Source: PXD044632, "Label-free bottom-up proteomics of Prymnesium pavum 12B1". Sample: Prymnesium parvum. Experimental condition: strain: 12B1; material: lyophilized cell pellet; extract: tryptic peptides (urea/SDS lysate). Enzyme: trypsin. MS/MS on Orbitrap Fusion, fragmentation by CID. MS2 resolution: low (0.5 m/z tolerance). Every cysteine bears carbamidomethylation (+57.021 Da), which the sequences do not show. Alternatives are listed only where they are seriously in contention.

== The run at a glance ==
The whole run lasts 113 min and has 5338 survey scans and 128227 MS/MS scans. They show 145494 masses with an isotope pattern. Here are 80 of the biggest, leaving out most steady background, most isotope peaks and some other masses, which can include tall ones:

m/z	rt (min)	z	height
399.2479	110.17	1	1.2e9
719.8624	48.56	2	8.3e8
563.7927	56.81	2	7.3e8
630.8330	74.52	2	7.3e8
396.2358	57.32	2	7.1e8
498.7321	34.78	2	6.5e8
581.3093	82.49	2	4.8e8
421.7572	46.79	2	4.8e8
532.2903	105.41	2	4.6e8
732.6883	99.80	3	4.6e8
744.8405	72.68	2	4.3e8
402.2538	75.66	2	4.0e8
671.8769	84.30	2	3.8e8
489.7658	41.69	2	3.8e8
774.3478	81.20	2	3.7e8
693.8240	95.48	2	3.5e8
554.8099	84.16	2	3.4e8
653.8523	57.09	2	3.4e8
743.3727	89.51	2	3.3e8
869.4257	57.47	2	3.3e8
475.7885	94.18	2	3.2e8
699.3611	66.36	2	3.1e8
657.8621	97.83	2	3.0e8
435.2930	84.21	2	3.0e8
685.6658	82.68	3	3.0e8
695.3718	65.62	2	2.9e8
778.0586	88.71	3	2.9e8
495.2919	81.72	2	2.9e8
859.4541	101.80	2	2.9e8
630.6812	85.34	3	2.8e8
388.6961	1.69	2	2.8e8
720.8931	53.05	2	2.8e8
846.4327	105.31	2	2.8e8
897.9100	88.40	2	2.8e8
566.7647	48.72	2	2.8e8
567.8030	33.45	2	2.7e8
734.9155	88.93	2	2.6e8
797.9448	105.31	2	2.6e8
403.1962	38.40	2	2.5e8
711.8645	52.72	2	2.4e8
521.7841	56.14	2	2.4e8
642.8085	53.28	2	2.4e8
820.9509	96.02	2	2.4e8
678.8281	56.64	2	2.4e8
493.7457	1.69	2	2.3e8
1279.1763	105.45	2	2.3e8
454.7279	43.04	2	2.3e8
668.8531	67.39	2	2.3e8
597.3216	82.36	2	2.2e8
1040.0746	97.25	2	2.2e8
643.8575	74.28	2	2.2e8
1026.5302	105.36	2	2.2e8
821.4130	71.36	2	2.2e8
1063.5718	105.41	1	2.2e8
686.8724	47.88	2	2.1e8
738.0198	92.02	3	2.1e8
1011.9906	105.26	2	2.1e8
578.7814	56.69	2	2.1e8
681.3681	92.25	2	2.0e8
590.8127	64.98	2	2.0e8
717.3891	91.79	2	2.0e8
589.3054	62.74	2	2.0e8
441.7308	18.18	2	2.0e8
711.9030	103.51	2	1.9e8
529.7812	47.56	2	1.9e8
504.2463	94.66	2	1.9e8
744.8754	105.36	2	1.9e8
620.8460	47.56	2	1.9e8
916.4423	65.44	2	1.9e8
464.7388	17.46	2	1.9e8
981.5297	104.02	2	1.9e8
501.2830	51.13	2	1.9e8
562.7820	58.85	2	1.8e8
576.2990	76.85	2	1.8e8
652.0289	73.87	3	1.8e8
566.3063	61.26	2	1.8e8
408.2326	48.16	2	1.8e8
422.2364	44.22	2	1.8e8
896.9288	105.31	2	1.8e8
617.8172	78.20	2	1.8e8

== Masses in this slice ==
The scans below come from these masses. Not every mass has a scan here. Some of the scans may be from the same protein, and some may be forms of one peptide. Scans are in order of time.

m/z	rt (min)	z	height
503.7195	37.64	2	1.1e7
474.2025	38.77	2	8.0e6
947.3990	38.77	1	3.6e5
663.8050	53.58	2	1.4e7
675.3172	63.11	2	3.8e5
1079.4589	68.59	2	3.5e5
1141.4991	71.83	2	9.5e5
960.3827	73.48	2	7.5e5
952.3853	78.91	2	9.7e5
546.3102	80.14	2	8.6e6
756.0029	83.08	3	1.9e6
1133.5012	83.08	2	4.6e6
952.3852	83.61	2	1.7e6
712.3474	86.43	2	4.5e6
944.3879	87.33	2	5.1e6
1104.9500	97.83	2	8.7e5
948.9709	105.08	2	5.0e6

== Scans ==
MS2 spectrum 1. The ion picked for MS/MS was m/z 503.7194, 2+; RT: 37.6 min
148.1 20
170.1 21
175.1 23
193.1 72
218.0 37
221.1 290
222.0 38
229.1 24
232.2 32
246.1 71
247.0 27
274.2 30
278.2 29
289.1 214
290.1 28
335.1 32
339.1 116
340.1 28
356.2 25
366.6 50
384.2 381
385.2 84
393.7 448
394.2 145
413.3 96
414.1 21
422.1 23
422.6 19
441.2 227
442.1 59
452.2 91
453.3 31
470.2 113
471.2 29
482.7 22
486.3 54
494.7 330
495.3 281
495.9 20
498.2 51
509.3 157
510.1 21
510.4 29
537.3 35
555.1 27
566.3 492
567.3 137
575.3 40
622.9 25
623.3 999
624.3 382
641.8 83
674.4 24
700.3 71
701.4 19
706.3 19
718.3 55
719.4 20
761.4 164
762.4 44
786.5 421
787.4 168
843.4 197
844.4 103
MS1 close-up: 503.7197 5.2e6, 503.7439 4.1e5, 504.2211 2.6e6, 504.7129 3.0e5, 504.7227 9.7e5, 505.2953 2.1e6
Best candidate: YGYGGGYGGR
P(correct): 99%
Source protein: Uncharacterized protein (AB1Y20_014688, A0AB34IBK7)
Annotation: y1 (175.1); y2 (232.2); y3 (289.1); y4 (452.2); y5 (509.3); y6 (566.3); y7 (623.3); y8 (786.5); y8(2+) (393.7); y9 (843.4); b2 (221.1); b3 (384.2); b4 (441.2); b5 (498.2); b7 (718.3); b6-H2O (537.3); b7-H2O (700.3); a2 (193.1); a3 (356.2); a4 (413.3); a5 (470.2); p-H2O(2+) (494.7); b3 iso1 (385.2); b4 iso1 (442.1); y4 iso1 (453.3); y6 iso1 (567.3); y7 iso1 (624.3); b7-H2O iso1 (701.4); b7 iso1 (719.4); y8 iso1 (787.4); y9 iso1 (844.4)

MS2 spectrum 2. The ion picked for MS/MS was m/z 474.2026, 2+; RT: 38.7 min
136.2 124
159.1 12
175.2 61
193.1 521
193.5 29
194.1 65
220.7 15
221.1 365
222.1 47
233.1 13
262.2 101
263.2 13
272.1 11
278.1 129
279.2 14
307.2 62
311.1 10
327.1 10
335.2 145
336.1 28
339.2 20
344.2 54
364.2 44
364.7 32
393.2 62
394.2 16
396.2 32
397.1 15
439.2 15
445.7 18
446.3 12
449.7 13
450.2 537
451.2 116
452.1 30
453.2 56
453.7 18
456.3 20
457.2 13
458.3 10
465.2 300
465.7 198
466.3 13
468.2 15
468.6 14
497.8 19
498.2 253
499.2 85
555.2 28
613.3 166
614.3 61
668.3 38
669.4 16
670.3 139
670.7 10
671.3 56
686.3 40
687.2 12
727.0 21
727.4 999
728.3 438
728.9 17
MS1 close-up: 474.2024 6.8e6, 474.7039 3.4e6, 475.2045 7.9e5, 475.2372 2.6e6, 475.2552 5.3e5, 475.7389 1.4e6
Best candidate: GYGGYGMSR
P(correct): 99%
Source protein: Uncharacterized protein (AB1Y20_014688, A0AB34IBK7)
Annotation: y1 (175.2); y2 (262.2); y3 (393.2); y4 (450.2); y5 (613.3); y6 (670.3); y7 (727.4); y7(2+) (364.2); b2 (221.1); b3 (278.1); b4 (335.2); b5 (498.2); b6 (555.2); b7 (686.3); b7-H2O (668.3); a2 (193.1); p-H2O(2+) (465.2); imm Y (136.2); y3 iso1 (394.2); y4 iso1 (451.2); b5 iso1 (499.2); y5 iso1 (614.3); b7-H2O iso1 (669.4); b7 iso1 (687.2); y7 iso1 (728.3)

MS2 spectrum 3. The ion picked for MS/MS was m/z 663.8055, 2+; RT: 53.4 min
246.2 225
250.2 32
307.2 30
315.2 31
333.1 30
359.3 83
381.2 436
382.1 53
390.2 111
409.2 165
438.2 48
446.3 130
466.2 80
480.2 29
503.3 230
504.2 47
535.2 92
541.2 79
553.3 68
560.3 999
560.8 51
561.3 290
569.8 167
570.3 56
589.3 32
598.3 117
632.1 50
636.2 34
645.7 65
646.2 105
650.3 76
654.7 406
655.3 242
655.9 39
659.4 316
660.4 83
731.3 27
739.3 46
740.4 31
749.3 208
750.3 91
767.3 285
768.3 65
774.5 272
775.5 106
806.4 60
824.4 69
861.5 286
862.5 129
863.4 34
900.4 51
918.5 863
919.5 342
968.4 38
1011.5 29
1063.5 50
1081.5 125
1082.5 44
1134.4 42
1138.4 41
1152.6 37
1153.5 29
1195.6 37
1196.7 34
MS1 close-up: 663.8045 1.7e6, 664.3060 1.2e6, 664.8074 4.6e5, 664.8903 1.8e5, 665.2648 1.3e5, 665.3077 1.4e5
Best candidate: MGGYGSDVGGSIAR
P(correct): 99%
Source protein: Uncharacterized protein (AB1Y20_014688, A0AB34IBK7)
Annotation: y3 (359.3); y4 (446.3); y5 (503.3); y6 (560.3); y7 (659.4); y8 (774.5); y9 (861.5); y10 (918.5); y12(2+) (569.8); y13 (1195.6); y13(2+) (598.3); b4 (409.2); b5 (466.2); b6 (553.3); b8 (767.3); b9 (824.4); b11 (968.4); b13 (1152.6); y10-H2O (900.4); b6-H2O (535.2); b7-H2O (650.3); b8-H2O (749.3); b9-H2O (806.4); b13-H2O (1134.4); a4 (381.2); a5 (438.2); a8 (739.3); y2 or b3 (246.2); y11 or b12 (1081.5); p-H2O(2+) (654.7); y5 iso1 (504.2); y7 iso1 (660.4); b8-H2O iso1 (750.3); b8 iso1 (768.3); y8 iso1 (775.5); y9 iso1 (862.5); y10 iso1 (919.5); b13 iso1 (1153.5); y13 iso1 (1196.7)

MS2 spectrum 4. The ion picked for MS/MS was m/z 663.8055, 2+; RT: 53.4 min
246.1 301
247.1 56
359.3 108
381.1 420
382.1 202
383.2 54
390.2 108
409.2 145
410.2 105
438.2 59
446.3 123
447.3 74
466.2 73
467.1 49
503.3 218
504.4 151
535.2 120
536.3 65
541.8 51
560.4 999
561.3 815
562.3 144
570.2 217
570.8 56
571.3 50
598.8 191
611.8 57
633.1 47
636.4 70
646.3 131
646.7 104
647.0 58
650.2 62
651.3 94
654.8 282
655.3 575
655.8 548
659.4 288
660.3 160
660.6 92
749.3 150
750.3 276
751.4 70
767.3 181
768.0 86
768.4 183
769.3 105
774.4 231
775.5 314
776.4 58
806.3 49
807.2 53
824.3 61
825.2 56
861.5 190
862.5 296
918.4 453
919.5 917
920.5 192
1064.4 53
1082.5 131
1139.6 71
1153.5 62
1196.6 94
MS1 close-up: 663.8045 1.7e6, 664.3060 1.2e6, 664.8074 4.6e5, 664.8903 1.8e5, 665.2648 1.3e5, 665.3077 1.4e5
The same precursor as scan 3 and at about the same time. Shared peaks include that scan's y4, y5, y6, y7, y8, y9, y10 and y13(2+).
Best candidate: MGGYGSDVGGSIAR
P(correct): 99%
Source protein: Uncharacterized protein (AB1Y20_014688, A0AB34IBK7)
Annotation: y3 (359.3); y4 (446.3); y5 (503.3); y6 (560.4); y7 (659.4); y8 (774.4); y9 (861.5); y10 (918.4); y13(2+) (598.8); b4 (409.2); b5 (466.2); b8 (767.3); b9 (824.3); b6-H2O (535.2); b7-H2O (650.2); b8-H2O (749.3); b9-H2O (806.3); a4 (381.1); a5 (438.2); y2 or b3 (246.1); p-H2O(2+) (655.3); y7 iso1 (660.3)

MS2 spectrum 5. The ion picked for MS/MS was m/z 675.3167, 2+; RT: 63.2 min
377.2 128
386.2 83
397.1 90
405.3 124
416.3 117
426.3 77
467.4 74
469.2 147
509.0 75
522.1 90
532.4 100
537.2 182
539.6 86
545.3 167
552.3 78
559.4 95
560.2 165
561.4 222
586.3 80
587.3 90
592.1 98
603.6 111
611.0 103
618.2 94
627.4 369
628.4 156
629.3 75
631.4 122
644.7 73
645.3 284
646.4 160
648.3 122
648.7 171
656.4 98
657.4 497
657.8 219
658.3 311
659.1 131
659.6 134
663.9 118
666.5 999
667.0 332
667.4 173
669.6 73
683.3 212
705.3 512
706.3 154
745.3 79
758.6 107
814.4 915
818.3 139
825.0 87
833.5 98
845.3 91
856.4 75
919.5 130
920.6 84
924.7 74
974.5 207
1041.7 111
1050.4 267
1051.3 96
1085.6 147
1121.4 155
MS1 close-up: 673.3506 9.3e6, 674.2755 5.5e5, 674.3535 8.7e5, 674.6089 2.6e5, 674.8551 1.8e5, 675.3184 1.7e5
Best candidate: GIEMTLGNEETR
P(correct): 99%
Source protein: Glutamate/phenylalanine/leucine/valine/L-tryptophan dehydrogenase C-terminal domain-containing protein (AB1Y20_015066, A0AB34JZN8)
Annotation: y3 (405.3); y5 (648.3); y6 (705.3); y7 (818.3); y8 (919.5); y9 (1050.4); b6 (645.3); p-H2O(2+) (666.5); y6 iso1 (706.3); y8 iso1 (920.6); y9 iso1 (1051.3)

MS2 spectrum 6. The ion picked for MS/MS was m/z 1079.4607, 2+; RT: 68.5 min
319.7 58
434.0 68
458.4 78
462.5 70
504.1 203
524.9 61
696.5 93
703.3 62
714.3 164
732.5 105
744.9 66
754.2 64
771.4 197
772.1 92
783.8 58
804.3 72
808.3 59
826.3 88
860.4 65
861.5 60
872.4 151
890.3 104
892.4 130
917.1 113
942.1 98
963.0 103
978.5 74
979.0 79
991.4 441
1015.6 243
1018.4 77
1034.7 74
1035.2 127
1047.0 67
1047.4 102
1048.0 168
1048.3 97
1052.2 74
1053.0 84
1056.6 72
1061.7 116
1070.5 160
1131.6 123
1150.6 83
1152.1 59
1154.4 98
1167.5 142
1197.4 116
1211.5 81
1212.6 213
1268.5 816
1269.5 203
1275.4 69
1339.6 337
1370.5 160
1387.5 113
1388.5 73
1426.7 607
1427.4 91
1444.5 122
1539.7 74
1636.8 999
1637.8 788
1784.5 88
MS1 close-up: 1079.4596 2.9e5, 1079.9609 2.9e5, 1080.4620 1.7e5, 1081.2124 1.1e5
Best candidate: TTTAM[Oxidation]PLSAGGYGYGM[Oxidation]DNYR
P(correct): 99%
Source protein: Uncharacterized protein (AB1Y20_014688, A0AB34IBK7)
Annotation: y6 (771.4); y8 (991.4); y9 (1154.4); y10 (1211.5); y11 (1268.5); y12 (1339.6); y13 (1426.7); y14 (1539.7); y15 (1636.8); y16(2+) (892.4); y18(2+) (978.5); b7 (732.5); b9 (890.3); b12 (1167.5); b14 (1387.5); b15 (1444.5); y6-NH3 (754.2); b5-H2O (504.1); b9-H2O (872.4); y5 or b7-H2O (714.3); p-H2O(2+) (1070.5); y11 iso1 (1269.5); b14 iso1 (1388.5); y15 iso1 (1637.8)

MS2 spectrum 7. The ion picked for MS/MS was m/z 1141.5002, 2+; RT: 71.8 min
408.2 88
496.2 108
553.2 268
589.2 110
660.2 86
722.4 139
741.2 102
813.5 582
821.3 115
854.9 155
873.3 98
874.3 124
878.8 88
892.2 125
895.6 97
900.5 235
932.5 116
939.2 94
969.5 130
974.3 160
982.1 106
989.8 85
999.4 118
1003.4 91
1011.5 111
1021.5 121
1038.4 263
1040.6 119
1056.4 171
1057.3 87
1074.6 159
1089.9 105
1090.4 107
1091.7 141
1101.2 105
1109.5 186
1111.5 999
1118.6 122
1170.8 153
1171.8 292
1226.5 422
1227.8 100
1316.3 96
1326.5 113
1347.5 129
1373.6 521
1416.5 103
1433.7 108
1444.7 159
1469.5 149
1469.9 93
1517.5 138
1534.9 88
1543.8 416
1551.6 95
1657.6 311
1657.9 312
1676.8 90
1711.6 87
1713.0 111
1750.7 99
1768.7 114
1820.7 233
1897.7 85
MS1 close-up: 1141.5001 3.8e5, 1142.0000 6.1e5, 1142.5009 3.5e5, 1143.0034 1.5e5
Best candidate: TTTSAYNGLM[Oxidation]DPNSPYGYGTR
P(correct): 99%
Source protein: Uncharacterized protein (AB1Y20_014688, A0AB34IBK7)
Annotation: y4 (496.2); y5 (553.2); y7 (813.5); y8 (900.5); y10 (1111.5); y11 (1226.5); y12 (1373.6); y14 (1543.8); y15 (1657.9); y16 (1820.7); y18(2+) (989.8); y19(2+) (1040.6); b10 (1056.4); b14 (1469.5); b7-NH3 (722.4); b10-H2O (1038.4); b16-H2O (1711.6); b17-H2O (1768.7); b10 iso1 (1057.3)

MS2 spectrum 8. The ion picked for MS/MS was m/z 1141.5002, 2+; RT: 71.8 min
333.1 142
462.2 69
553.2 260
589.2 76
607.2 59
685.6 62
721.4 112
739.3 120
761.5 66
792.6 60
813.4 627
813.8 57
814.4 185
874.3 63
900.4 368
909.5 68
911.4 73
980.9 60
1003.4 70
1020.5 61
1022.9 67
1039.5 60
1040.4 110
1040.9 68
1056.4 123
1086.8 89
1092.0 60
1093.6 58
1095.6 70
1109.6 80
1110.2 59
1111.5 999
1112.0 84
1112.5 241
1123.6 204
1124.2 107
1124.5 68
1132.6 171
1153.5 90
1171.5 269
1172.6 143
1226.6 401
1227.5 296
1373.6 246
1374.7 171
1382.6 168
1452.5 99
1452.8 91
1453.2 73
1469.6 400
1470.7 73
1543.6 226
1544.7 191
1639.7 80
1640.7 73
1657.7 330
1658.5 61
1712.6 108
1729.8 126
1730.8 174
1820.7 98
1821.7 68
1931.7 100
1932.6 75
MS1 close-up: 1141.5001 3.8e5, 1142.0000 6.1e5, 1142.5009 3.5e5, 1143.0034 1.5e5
The same precursor as scan 7 and at about the same time. Shared peaks include that scan's y8, y10, y11, y12, y14, y15, y16 and y19(2+).
Best candidate: TTTSAYNGLM[Oxidation]DPNSPYGYGTR
P(correct): 99%
Source protein: Uncharacterized protein (AB1Y20_014688, A0AB34IBK7)
Annotation: y3 (333.1); y5 (553.2); y7 (813.4); y8 (900.4); y10 (1111.5); y11 (1226.6); y12 (1373.6); y14 (1543.6); y15 (1657.7); y16 (1820.7); y19(2+) (1040.4); b5 (462.2); b7 (739.3); b9 (909.5); b10 (1056.4); b11 (1171.5); b13 (1382.6); b14 (1469.6); b16 (1729.8); y10-H2O (1093.6); y15-H2O (1639.7); y18-H2O(2+) (980.9); b6-H2O (607.2); b7-H2O (721.4); b10-NH3 (1039.5); b11-H2O (1153.5); b16-NH3 (1712.6); b18-H2O (1931.7); p-H2O(2+) (1132.6); b11 iso1 (1172.6); y11 iso1 (1227.5); y12 iso1 (1374.7); b14 iso1 (1470.7); y14 iso1 (1544.7); y16 iso1 (1821.7); b18-H2O iso1 (1932.6)

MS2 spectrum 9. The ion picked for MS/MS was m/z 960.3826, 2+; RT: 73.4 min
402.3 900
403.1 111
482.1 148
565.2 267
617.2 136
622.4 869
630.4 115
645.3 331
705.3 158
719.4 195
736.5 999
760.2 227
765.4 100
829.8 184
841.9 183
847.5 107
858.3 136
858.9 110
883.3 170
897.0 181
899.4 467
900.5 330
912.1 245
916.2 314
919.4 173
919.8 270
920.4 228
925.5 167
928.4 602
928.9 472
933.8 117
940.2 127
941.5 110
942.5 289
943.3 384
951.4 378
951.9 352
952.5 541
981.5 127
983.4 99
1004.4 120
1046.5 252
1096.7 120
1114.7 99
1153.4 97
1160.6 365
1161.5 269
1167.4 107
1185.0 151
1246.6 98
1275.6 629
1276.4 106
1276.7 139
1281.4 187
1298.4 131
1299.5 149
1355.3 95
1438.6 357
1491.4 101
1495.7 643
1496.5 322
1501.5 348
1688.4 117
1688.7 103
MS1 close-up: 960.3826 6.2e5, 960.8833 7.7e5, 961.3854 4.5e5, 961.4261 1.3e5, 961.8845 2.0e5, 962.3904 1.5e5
Best candidate: M[Oxidation]GGYGYDNM[Oxidation]YNGYGLGR
P(correct): 99%
Source protein: Uncharacterized protein (AB1Y20_014688, A0AB34IBK7)
Annotation: y4 (402.3); y5 (565.2); y6 (622.4); y7 (736.5); y8 (899.4); y9 (1046.5); y10 (1160.6); y11 (1275.6); y12 (1438.6); y13 (1495.7); y14(2+) (829.8); b5 (482.1); b6 (645.3); b7 (760.2); b11 (1298.4); b15 (1688.7); y7-NH3 (719.4); b9-NH3 (1004.4); b10-NH3 (1167.4); b11-NH3 (1281.4); b13-NH3 (1501.5); a6 (617.2); p-H2O(2+) (951.4); y8 iso1 (900.5); y10 iso1 (1161.5); y13 iso1 (1496.5)

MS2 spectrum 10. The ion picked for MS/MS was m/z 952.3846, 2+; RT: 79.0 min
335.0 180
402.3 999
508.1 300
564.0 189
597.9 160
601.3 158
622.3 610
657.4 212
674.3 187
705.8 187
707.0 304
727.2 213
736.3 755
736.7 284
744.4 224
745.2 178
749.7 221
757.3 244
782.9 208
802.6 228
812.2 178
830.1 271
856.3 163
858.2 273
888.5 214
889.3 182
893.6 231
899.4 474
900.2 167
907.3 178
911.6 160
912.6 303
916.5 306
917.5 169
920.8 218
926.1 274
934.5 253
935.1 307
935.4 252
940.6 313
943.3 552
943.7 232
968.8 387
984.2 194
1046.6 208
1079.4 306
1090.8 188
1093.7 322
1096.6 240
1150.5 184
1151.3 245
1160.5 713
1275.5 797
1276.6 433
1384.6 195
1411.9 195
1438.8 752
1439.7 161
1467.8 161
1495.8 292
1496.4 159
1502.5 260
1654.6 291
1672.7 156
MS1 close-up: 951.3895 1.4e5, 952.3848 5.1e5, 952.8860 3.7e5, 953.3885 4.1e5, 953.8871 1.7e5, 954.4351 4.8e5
Relative to scan 9, the neutral mass is about 16.00 Da lighter. Shared peaks include that scan's y6, y7, y8, y9, y10, y11, y12 and y13. Shifted by that mass: that scan's b7 to 744.4, b15 to 1672.7.
Best candidate: MGGYGYDNM[Oxidation]YNGYGLGR
P(correct): 99%
Source protein: Uncharacterized protein (AB1Y20_014688, A0AB34IBK7)
Annotation: y4 (402.3); y6 (622.3); y7 (736.3); y8 (899.4); y9 (1046.6); y10 (1160.5); y11 (1275.5); y12 (1438.8); y13 (1495.8); b7 (744.4); b8 (858.2); b13 (1502.5); b15 (1672.7); b10-H2O (1150.5); b10-NH3 (1151.3); b15-H2O (1654.6); a6 (601.3); p-H2O(2+) (943.3); y11 iso1 (1276.6); y12 iso1 (1439.7)

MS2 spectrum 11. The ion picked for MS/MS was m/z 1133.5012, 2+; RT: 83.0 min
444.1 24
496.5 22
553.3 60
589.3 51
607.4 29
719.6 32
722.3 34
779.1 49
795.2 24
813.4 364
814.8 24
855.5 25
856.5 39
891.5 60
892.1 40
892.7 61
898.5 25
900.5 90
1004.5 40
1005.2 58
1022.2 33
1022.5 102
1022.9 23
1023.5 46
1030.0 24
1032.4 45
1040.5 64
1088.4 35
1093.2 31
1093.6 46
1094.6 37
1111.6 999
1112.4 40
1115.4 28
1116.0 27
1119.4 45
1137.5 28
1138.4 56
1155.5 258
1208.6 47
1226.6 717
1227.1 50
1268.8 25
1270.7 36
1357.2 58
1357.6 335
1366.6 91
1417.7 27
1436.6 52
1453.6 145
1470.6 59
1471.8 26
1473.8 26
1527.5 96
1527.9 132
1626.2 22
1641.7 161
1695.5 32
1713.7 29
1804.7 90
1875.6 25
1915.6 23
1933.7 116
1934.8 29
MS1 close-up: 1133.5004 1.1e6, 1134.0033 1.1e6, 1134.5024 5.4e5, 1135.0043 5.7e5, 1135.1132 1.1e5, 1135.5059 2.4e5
Relative to scan 7, this peptide measures about 16.00 Da lighter. Shared peaks include scan 7's y5, y7, y8, y10 and y11. Shifted by that mass: scan 7's b10 to 1040.5, b14 to 1453.6, y12 to 1357.6, y14 to 1527.9, y15 to 1641.7.
Best candidate: TTTSAYNGLMDPNSPYGYGTR
P(correct): 99%
Source protein: Uncharacterized protein (AB1Y20_014688, A0AB34IBK7)
Annotation: y5 (553.3); y7 (813.4); y8 (900.5); y10 (1111.6); y11 (1226.6); y12 (1357.6); y13 (1470.6); y14 (1527.9); y15 (1641.7); y16 (1804.7); y19(2+) (1032.4); b10 (1040.5); b11 (1155.5); b13 (1366.6); b14 (1453.6); b16 (1713.7); b18 (1933.7); y10-H2O (1093.6); y11-H2O (1208.6); b5-H2O (444.1); b6-H2O (607.4); b7-NH3 (722.3); b9-H2O (891.5); b10-H2O (1022.5); b11-H2O (1137.5); b11-NH3 (1138.4); b14-NH3 (1436.6); y10-H2O iso1 (1094.6); y10 iso1 (1112.4); b18 iso1 (1934.8)

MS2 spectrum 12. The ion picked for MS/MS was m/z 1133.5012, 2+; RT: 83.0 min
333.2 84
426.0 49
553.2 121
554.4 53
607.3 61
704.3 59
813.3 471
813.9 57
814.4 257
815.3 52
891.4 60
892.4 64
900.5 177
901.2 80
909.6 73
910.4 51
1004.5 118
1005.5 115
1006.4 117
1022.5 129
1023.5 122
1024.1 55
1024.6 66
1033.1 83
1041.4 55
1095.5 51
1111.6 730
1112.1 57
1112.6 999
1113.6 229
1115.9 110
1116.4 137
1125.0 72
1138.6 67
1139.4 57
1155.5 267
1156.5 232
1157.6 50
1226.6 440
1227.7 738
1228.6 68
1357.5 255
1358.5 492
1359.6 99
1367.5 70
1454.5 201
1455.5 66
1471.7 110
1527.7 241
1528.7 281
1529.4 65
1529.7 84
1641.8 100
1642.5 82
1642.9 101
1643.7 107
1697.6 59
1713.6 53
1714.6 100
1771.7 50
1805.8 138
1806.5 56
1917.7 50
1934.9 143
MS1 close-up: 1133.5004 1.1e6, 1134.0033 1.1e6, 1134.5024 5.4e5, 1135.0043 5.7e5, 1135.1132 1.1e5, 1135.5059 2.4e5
The same precursor as scan 11 and at about the same time. Shared peaks include scan 11's y5, y7, y8, y10, y11, y12, y14 and y15.
Best candidate: TTTSAYNGLMDPNSPYGYGTR
P(correct): 90%
Source protein: Uncharacterized protein (AB1Y20_014688, A0AB34IBK7)
Annotation: y3 (333.2); y5 (553.2); y7 (813.3); y8 (900.5); y10 (1111.6); y11 (1226.6); y12 (1357.5); y14 (1527.7); y15 (1641.8); b9 (909.6); b11 (1155.5); b16 (1713.6); b6-H2O (607.3); b9-H2O (891.4); b9-NH3 (892.4); b10-H2O (1022.5); b11-NH3 (1138.6); y5 iso1 (554.4); b9 iso1 (910.4); b11-NH3 iso1 (1139.4); b11 iso1 (1156.5); y14 iso1 (1528.7)

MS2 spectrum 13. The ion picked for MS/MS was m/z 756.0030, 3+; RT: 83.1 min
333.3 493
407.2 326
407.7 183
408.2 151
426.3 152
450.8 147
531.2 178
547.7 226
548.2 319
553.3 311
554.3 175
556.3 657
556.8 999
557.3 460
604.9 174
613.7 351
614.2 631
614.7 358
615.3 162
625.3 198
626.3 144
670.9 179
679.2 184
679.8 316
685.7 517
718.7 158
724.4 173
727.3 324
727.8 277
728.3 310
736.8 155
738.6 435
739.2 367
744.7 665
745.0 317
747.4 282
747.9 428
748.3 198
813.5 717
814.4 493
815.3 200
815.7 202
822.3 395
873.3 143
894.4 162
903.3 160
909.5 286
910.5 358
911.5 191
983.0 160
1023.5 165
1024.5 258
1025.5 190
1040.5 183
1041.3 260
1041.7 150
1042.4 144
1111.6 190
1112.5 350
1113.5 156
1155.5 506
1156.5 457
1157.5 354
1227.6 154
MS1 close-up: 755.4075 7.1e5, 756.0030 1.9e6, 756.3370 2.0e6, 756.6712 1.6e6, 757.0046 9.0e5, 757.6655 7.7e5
Same neutral mass as scan 11, at another charge and at about the same time. Shared peaks include scan 11's b10, b11, y5, y7 and y10.
Best candidate: TTTSAYNGLMDPNSPYGYGTR
P(correct): 99%
Source protein: Uncharacterized protein (AB1Y20_014688, A0AB34IBK7)
Annotation: y3 (333.3); y5 (553.3); y7 (813.5); y8(2+) (450.8); y10 (1111.6); y10(2+) (556.3); y11(2+) (614.2); y12(2+) (679.2); y16(2+) (903.3); b6 (625.3); b7 (739.2); b9 (909.5); b10 (1040.5); b11 (1155.5); b14(2+) (727.3); b11 iso1 (1156.5)

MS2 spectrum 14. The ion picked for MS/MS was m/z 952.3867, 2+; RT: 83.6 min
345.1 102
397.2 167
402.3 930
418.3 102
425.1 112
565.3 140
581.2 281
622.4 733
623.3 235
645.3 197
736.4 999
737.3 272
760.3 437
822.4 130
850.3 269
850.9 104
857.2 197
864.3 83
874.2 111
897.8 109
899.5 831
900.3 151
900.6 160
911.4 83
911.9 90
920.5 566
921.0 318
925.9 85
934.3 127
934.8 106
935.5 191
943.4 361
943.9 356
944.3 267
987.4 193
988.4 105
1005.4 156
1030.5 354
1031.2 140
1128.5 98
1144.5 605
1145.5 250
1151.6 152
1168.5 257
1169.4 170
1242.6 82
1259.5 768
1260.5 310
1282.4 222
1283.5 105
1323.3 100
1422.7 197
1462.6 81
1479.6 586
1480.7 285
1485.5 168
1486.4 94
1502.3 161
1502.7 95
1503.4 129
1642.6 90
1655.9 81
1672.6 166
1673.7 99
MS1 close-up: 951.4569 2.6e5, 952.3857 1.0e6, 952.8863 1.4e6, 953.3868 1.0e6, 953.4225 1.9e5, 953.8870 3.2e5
The same precursor as scan 10, but 5 min later. A modification may sit on another residue here, which would move the fragments between the two sites. The peaks in common include scan 10's b13, b15, y4, y6, y7 and y8.
Best candidate: M[Oxidation]GGYGYDNMYNGYGLGR
P(correct): 99%
Source protein: Uncharacterized protein (AB1Y20_014688, A0AB34IBK7)
Annotation: y3 (345.1); y4 (402.3); y5 (565.3); y6 (622.4); y7 (736.4); y8 (899.5); y9 (1030.5); y10 (1144.5); y11 (1259.5); y12 (1422.7); y13 (1479.6); y14 (1642.6); y15(2+) (850.3); b4 (425.1); b6 (645.3); b7 (760.3); b8 (874.2); b9 (1005.4); b10 (1168.5); b11 (1282.4); b13 (1502.7); b15 (1672.6); y11-NH3 (1242.6); b8-NH3 (857.2); b9-H2O (987.4); b13-NH3 (1485.5); a4 (397.2); p-H2O(2+) (943.4); y6 iso1 (623.3); y7 iso1 (737.3); b9-H2O iso1 (988.4); y10 iso1 (1145.5); b10 iso1 (1169.4); y11 iso1 (1260.5); b11 iso1 (1283.5); y13 iso1 (1480.7); b13-NH3 iso1 (1486.4); b15 iso1 (1673.7)

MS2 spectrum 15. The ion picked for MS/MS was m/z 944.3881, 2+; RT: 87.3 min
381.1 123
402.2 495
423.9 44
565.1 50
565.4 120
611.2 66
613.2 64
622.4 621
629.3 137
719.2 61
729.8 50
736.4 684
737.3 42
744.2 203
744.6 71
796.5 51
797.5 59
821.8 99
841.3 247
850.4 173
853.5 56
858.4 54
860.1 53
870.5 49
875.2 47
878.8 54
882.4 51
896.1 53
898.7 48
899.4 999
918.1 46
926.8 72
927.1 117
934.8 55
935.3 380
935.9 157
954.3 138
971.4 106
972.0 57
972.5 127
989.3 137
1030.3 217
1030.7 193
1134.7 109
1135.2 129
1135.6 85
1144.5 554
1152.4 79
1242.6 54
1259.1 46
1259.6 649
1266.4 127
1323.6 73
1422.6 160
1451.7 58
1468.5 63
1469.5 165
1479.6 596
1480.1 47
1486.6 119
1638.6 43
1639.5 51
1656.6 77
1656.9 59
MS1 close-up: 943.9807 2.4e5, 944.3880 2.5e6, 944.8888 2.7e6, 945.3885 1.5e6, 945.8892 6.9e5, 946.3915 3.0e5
Compared with scan 10, this peptide measures about 15.99 Da lighter. Shared peaks include scan 10's b7, b8, y4, y6, y7 and y8. Moved by the same mass: scan 10's b13 to 1486.6, b15 to 1656.6, y9 to 1030.7, y10 to 1144.5, y11 to 1259.6.
Best candidate: MGGYGYDNMYNGYGLGR
P(correct): 99%
Source protein: Uncharacterized protein (AB1Y20_014688, A0AB34IBK7)
Annotation: y4 (402.2); y5 (565.4); y6 (622.4); y7 (736.4); y8 (899.4); y9 (1030.7); y10 (1144.5); y11 (1259.6); y12 (1422.6); y13 (1479.6); y14(2+) (821.8); y15(2+) (850.4); y16(2+) (878.8); b6 (629.3); b7 (744.2); b8 (858.4); b9 (989.3); b10 (1152.4); b11 (1266.4); b12 (1323.6); b13 (1486.6); b15 (1656.6); y8-NH3 (882.4); y11-NH3 (1242.6); b6-H2O (611.2); b8-NH3 (841.3); b9-H2O (971.4); b9-NH3 (972.5); b13-H2O (1468.5); b13-NH3 (1469.5); b15-H2O (1638.6); a4 (381.1); p-H2O(2+) (935.3); y7 iso1 (737.3)

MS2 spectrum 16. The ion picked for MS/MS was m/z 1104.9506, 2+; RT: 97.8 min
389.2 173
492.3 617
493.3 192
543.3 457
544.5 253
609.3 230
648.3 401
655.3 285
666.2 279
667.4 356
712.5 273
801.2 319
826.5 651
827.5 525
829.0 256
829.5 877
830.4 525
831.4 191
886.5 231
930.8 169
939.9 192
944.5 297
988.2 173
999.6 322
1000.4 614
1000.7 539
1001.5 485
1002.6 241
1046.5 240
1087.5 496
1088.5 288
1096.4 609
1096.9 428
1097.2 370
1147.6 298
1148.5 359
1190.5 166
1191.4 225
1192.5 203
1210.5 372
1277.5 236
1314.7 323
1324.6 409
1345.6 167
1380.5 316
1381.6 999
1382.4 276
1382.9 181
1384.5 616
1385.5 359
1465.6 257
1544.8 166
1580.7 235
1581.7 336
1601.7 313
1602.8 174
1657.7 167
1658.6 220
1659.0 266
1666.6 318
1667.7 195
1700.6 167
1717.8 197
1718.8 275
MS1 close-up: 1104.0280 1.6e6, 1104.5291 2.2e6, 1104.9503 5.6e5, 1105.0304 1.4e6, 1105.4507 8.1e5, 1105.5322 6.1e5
Best candidate: [Gln->pyro-Glu]-QGYGYGGYGGYGGYGGGYGPYR
P(correct): 99%
Source protein: Uncharacterized protein (AB1Y20_014688, A0AB34IBK7)
Annotation: y4 (492.3); y5 (655.3); y6 (712.5); y8 (826.5); y10 (1046.5); y14 (1380.5); y17 (1657.7); b4 (389.2); b6 (609.3); b7 (666.2); b8 (829.5); b9 (886.5); b18 (1717.8); b7-H2O (648.3); b18-NH3 (1700.6); y16(2+) or a8 (801.2); p-H2O(2+) (1096.4); p-NH3(2+) (1096.9); y4 iso1 (493.3); b8 iso1 (830.4)

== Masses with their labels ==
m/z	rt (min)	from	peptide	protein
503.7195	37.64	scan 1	YGYGGGYGGR	Uncharacterized protein (A0AB34IBK7)
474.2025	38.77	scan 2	GYGGYGMSR	Uncharacterized protein (A0AB34IBK7)
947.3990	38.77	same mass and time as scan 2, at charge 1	GYGGYGMSR	Uncharacterized protein (A0AB34IBK7)
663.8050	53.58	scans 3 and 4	MGGYGSDVGGSIAR	Uncharacterized protein (A0AB34IBK7)
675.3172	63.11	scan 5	GIEMTLGNEETR	Glutamate/phenylalanine/leucine/valine/L-tryptophan dehydrogenase C-terminal domain-containing protein (A0AB34JZN8)
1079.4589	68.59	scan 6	TTTAM[Oxidation]PLSAGGYGYGM[Oxidation]DNYR	Uncharacterized protein (A0AB34IBK7)
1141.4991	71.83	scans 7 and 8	TTTSAYNGLM[Oxidation]DPNSPYGYGTR	Uncharacterized protein (A0AB34IBK7)
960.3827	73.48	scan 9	M[Oxidation]GGYGYDNM[Oxidation]YNGYGLGR	Uncharacterized protein (A0AB34IBK7)
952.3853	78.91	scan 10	MGGYGYDNM[Oxidation]YNGYGLGR	Uncharacterized protein (A0AB34IBK7)
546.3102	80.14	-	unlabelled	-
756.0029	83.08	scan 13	TTTSAYNGLMDPNSPYGYGTR	Uncharacterized protein (A0AB34IBK7)
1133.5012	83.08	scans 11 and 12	TTTSAYNGLMDPNSPYGYGTR	Uncharacterized protein (A0AB34IBK7)
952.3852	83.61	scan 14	M[Oxidation]GGYGYDNMYNGYGLGR	Uncharacterized protein (A0AB34IBK7)
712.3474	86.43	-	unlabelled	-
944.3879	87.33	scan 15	MGGYGYDNMYNGYGLGR	Uncharacterized protein (A0AB34IBK7)
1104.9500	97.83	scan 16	[Gln->pyro-Glu]-QGYGYGGYGGYGGYGGGYGPYR	Uncharacterized protein (A0AB34IBK7)
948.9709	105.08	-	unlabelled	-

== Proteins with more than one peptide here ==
- Scans 1, 2, 3, 4, 6, 7, 8, 9, 10, 11, 12, 13, 14, 15 and 16: 7 peptides of Uncharacterized protein (AB1Y20_014688, A0AB34IBK7). These scans cover residues 55-71, 84-104, 159-180, 187-220, 226-235 and 270-278 of its 371 residues.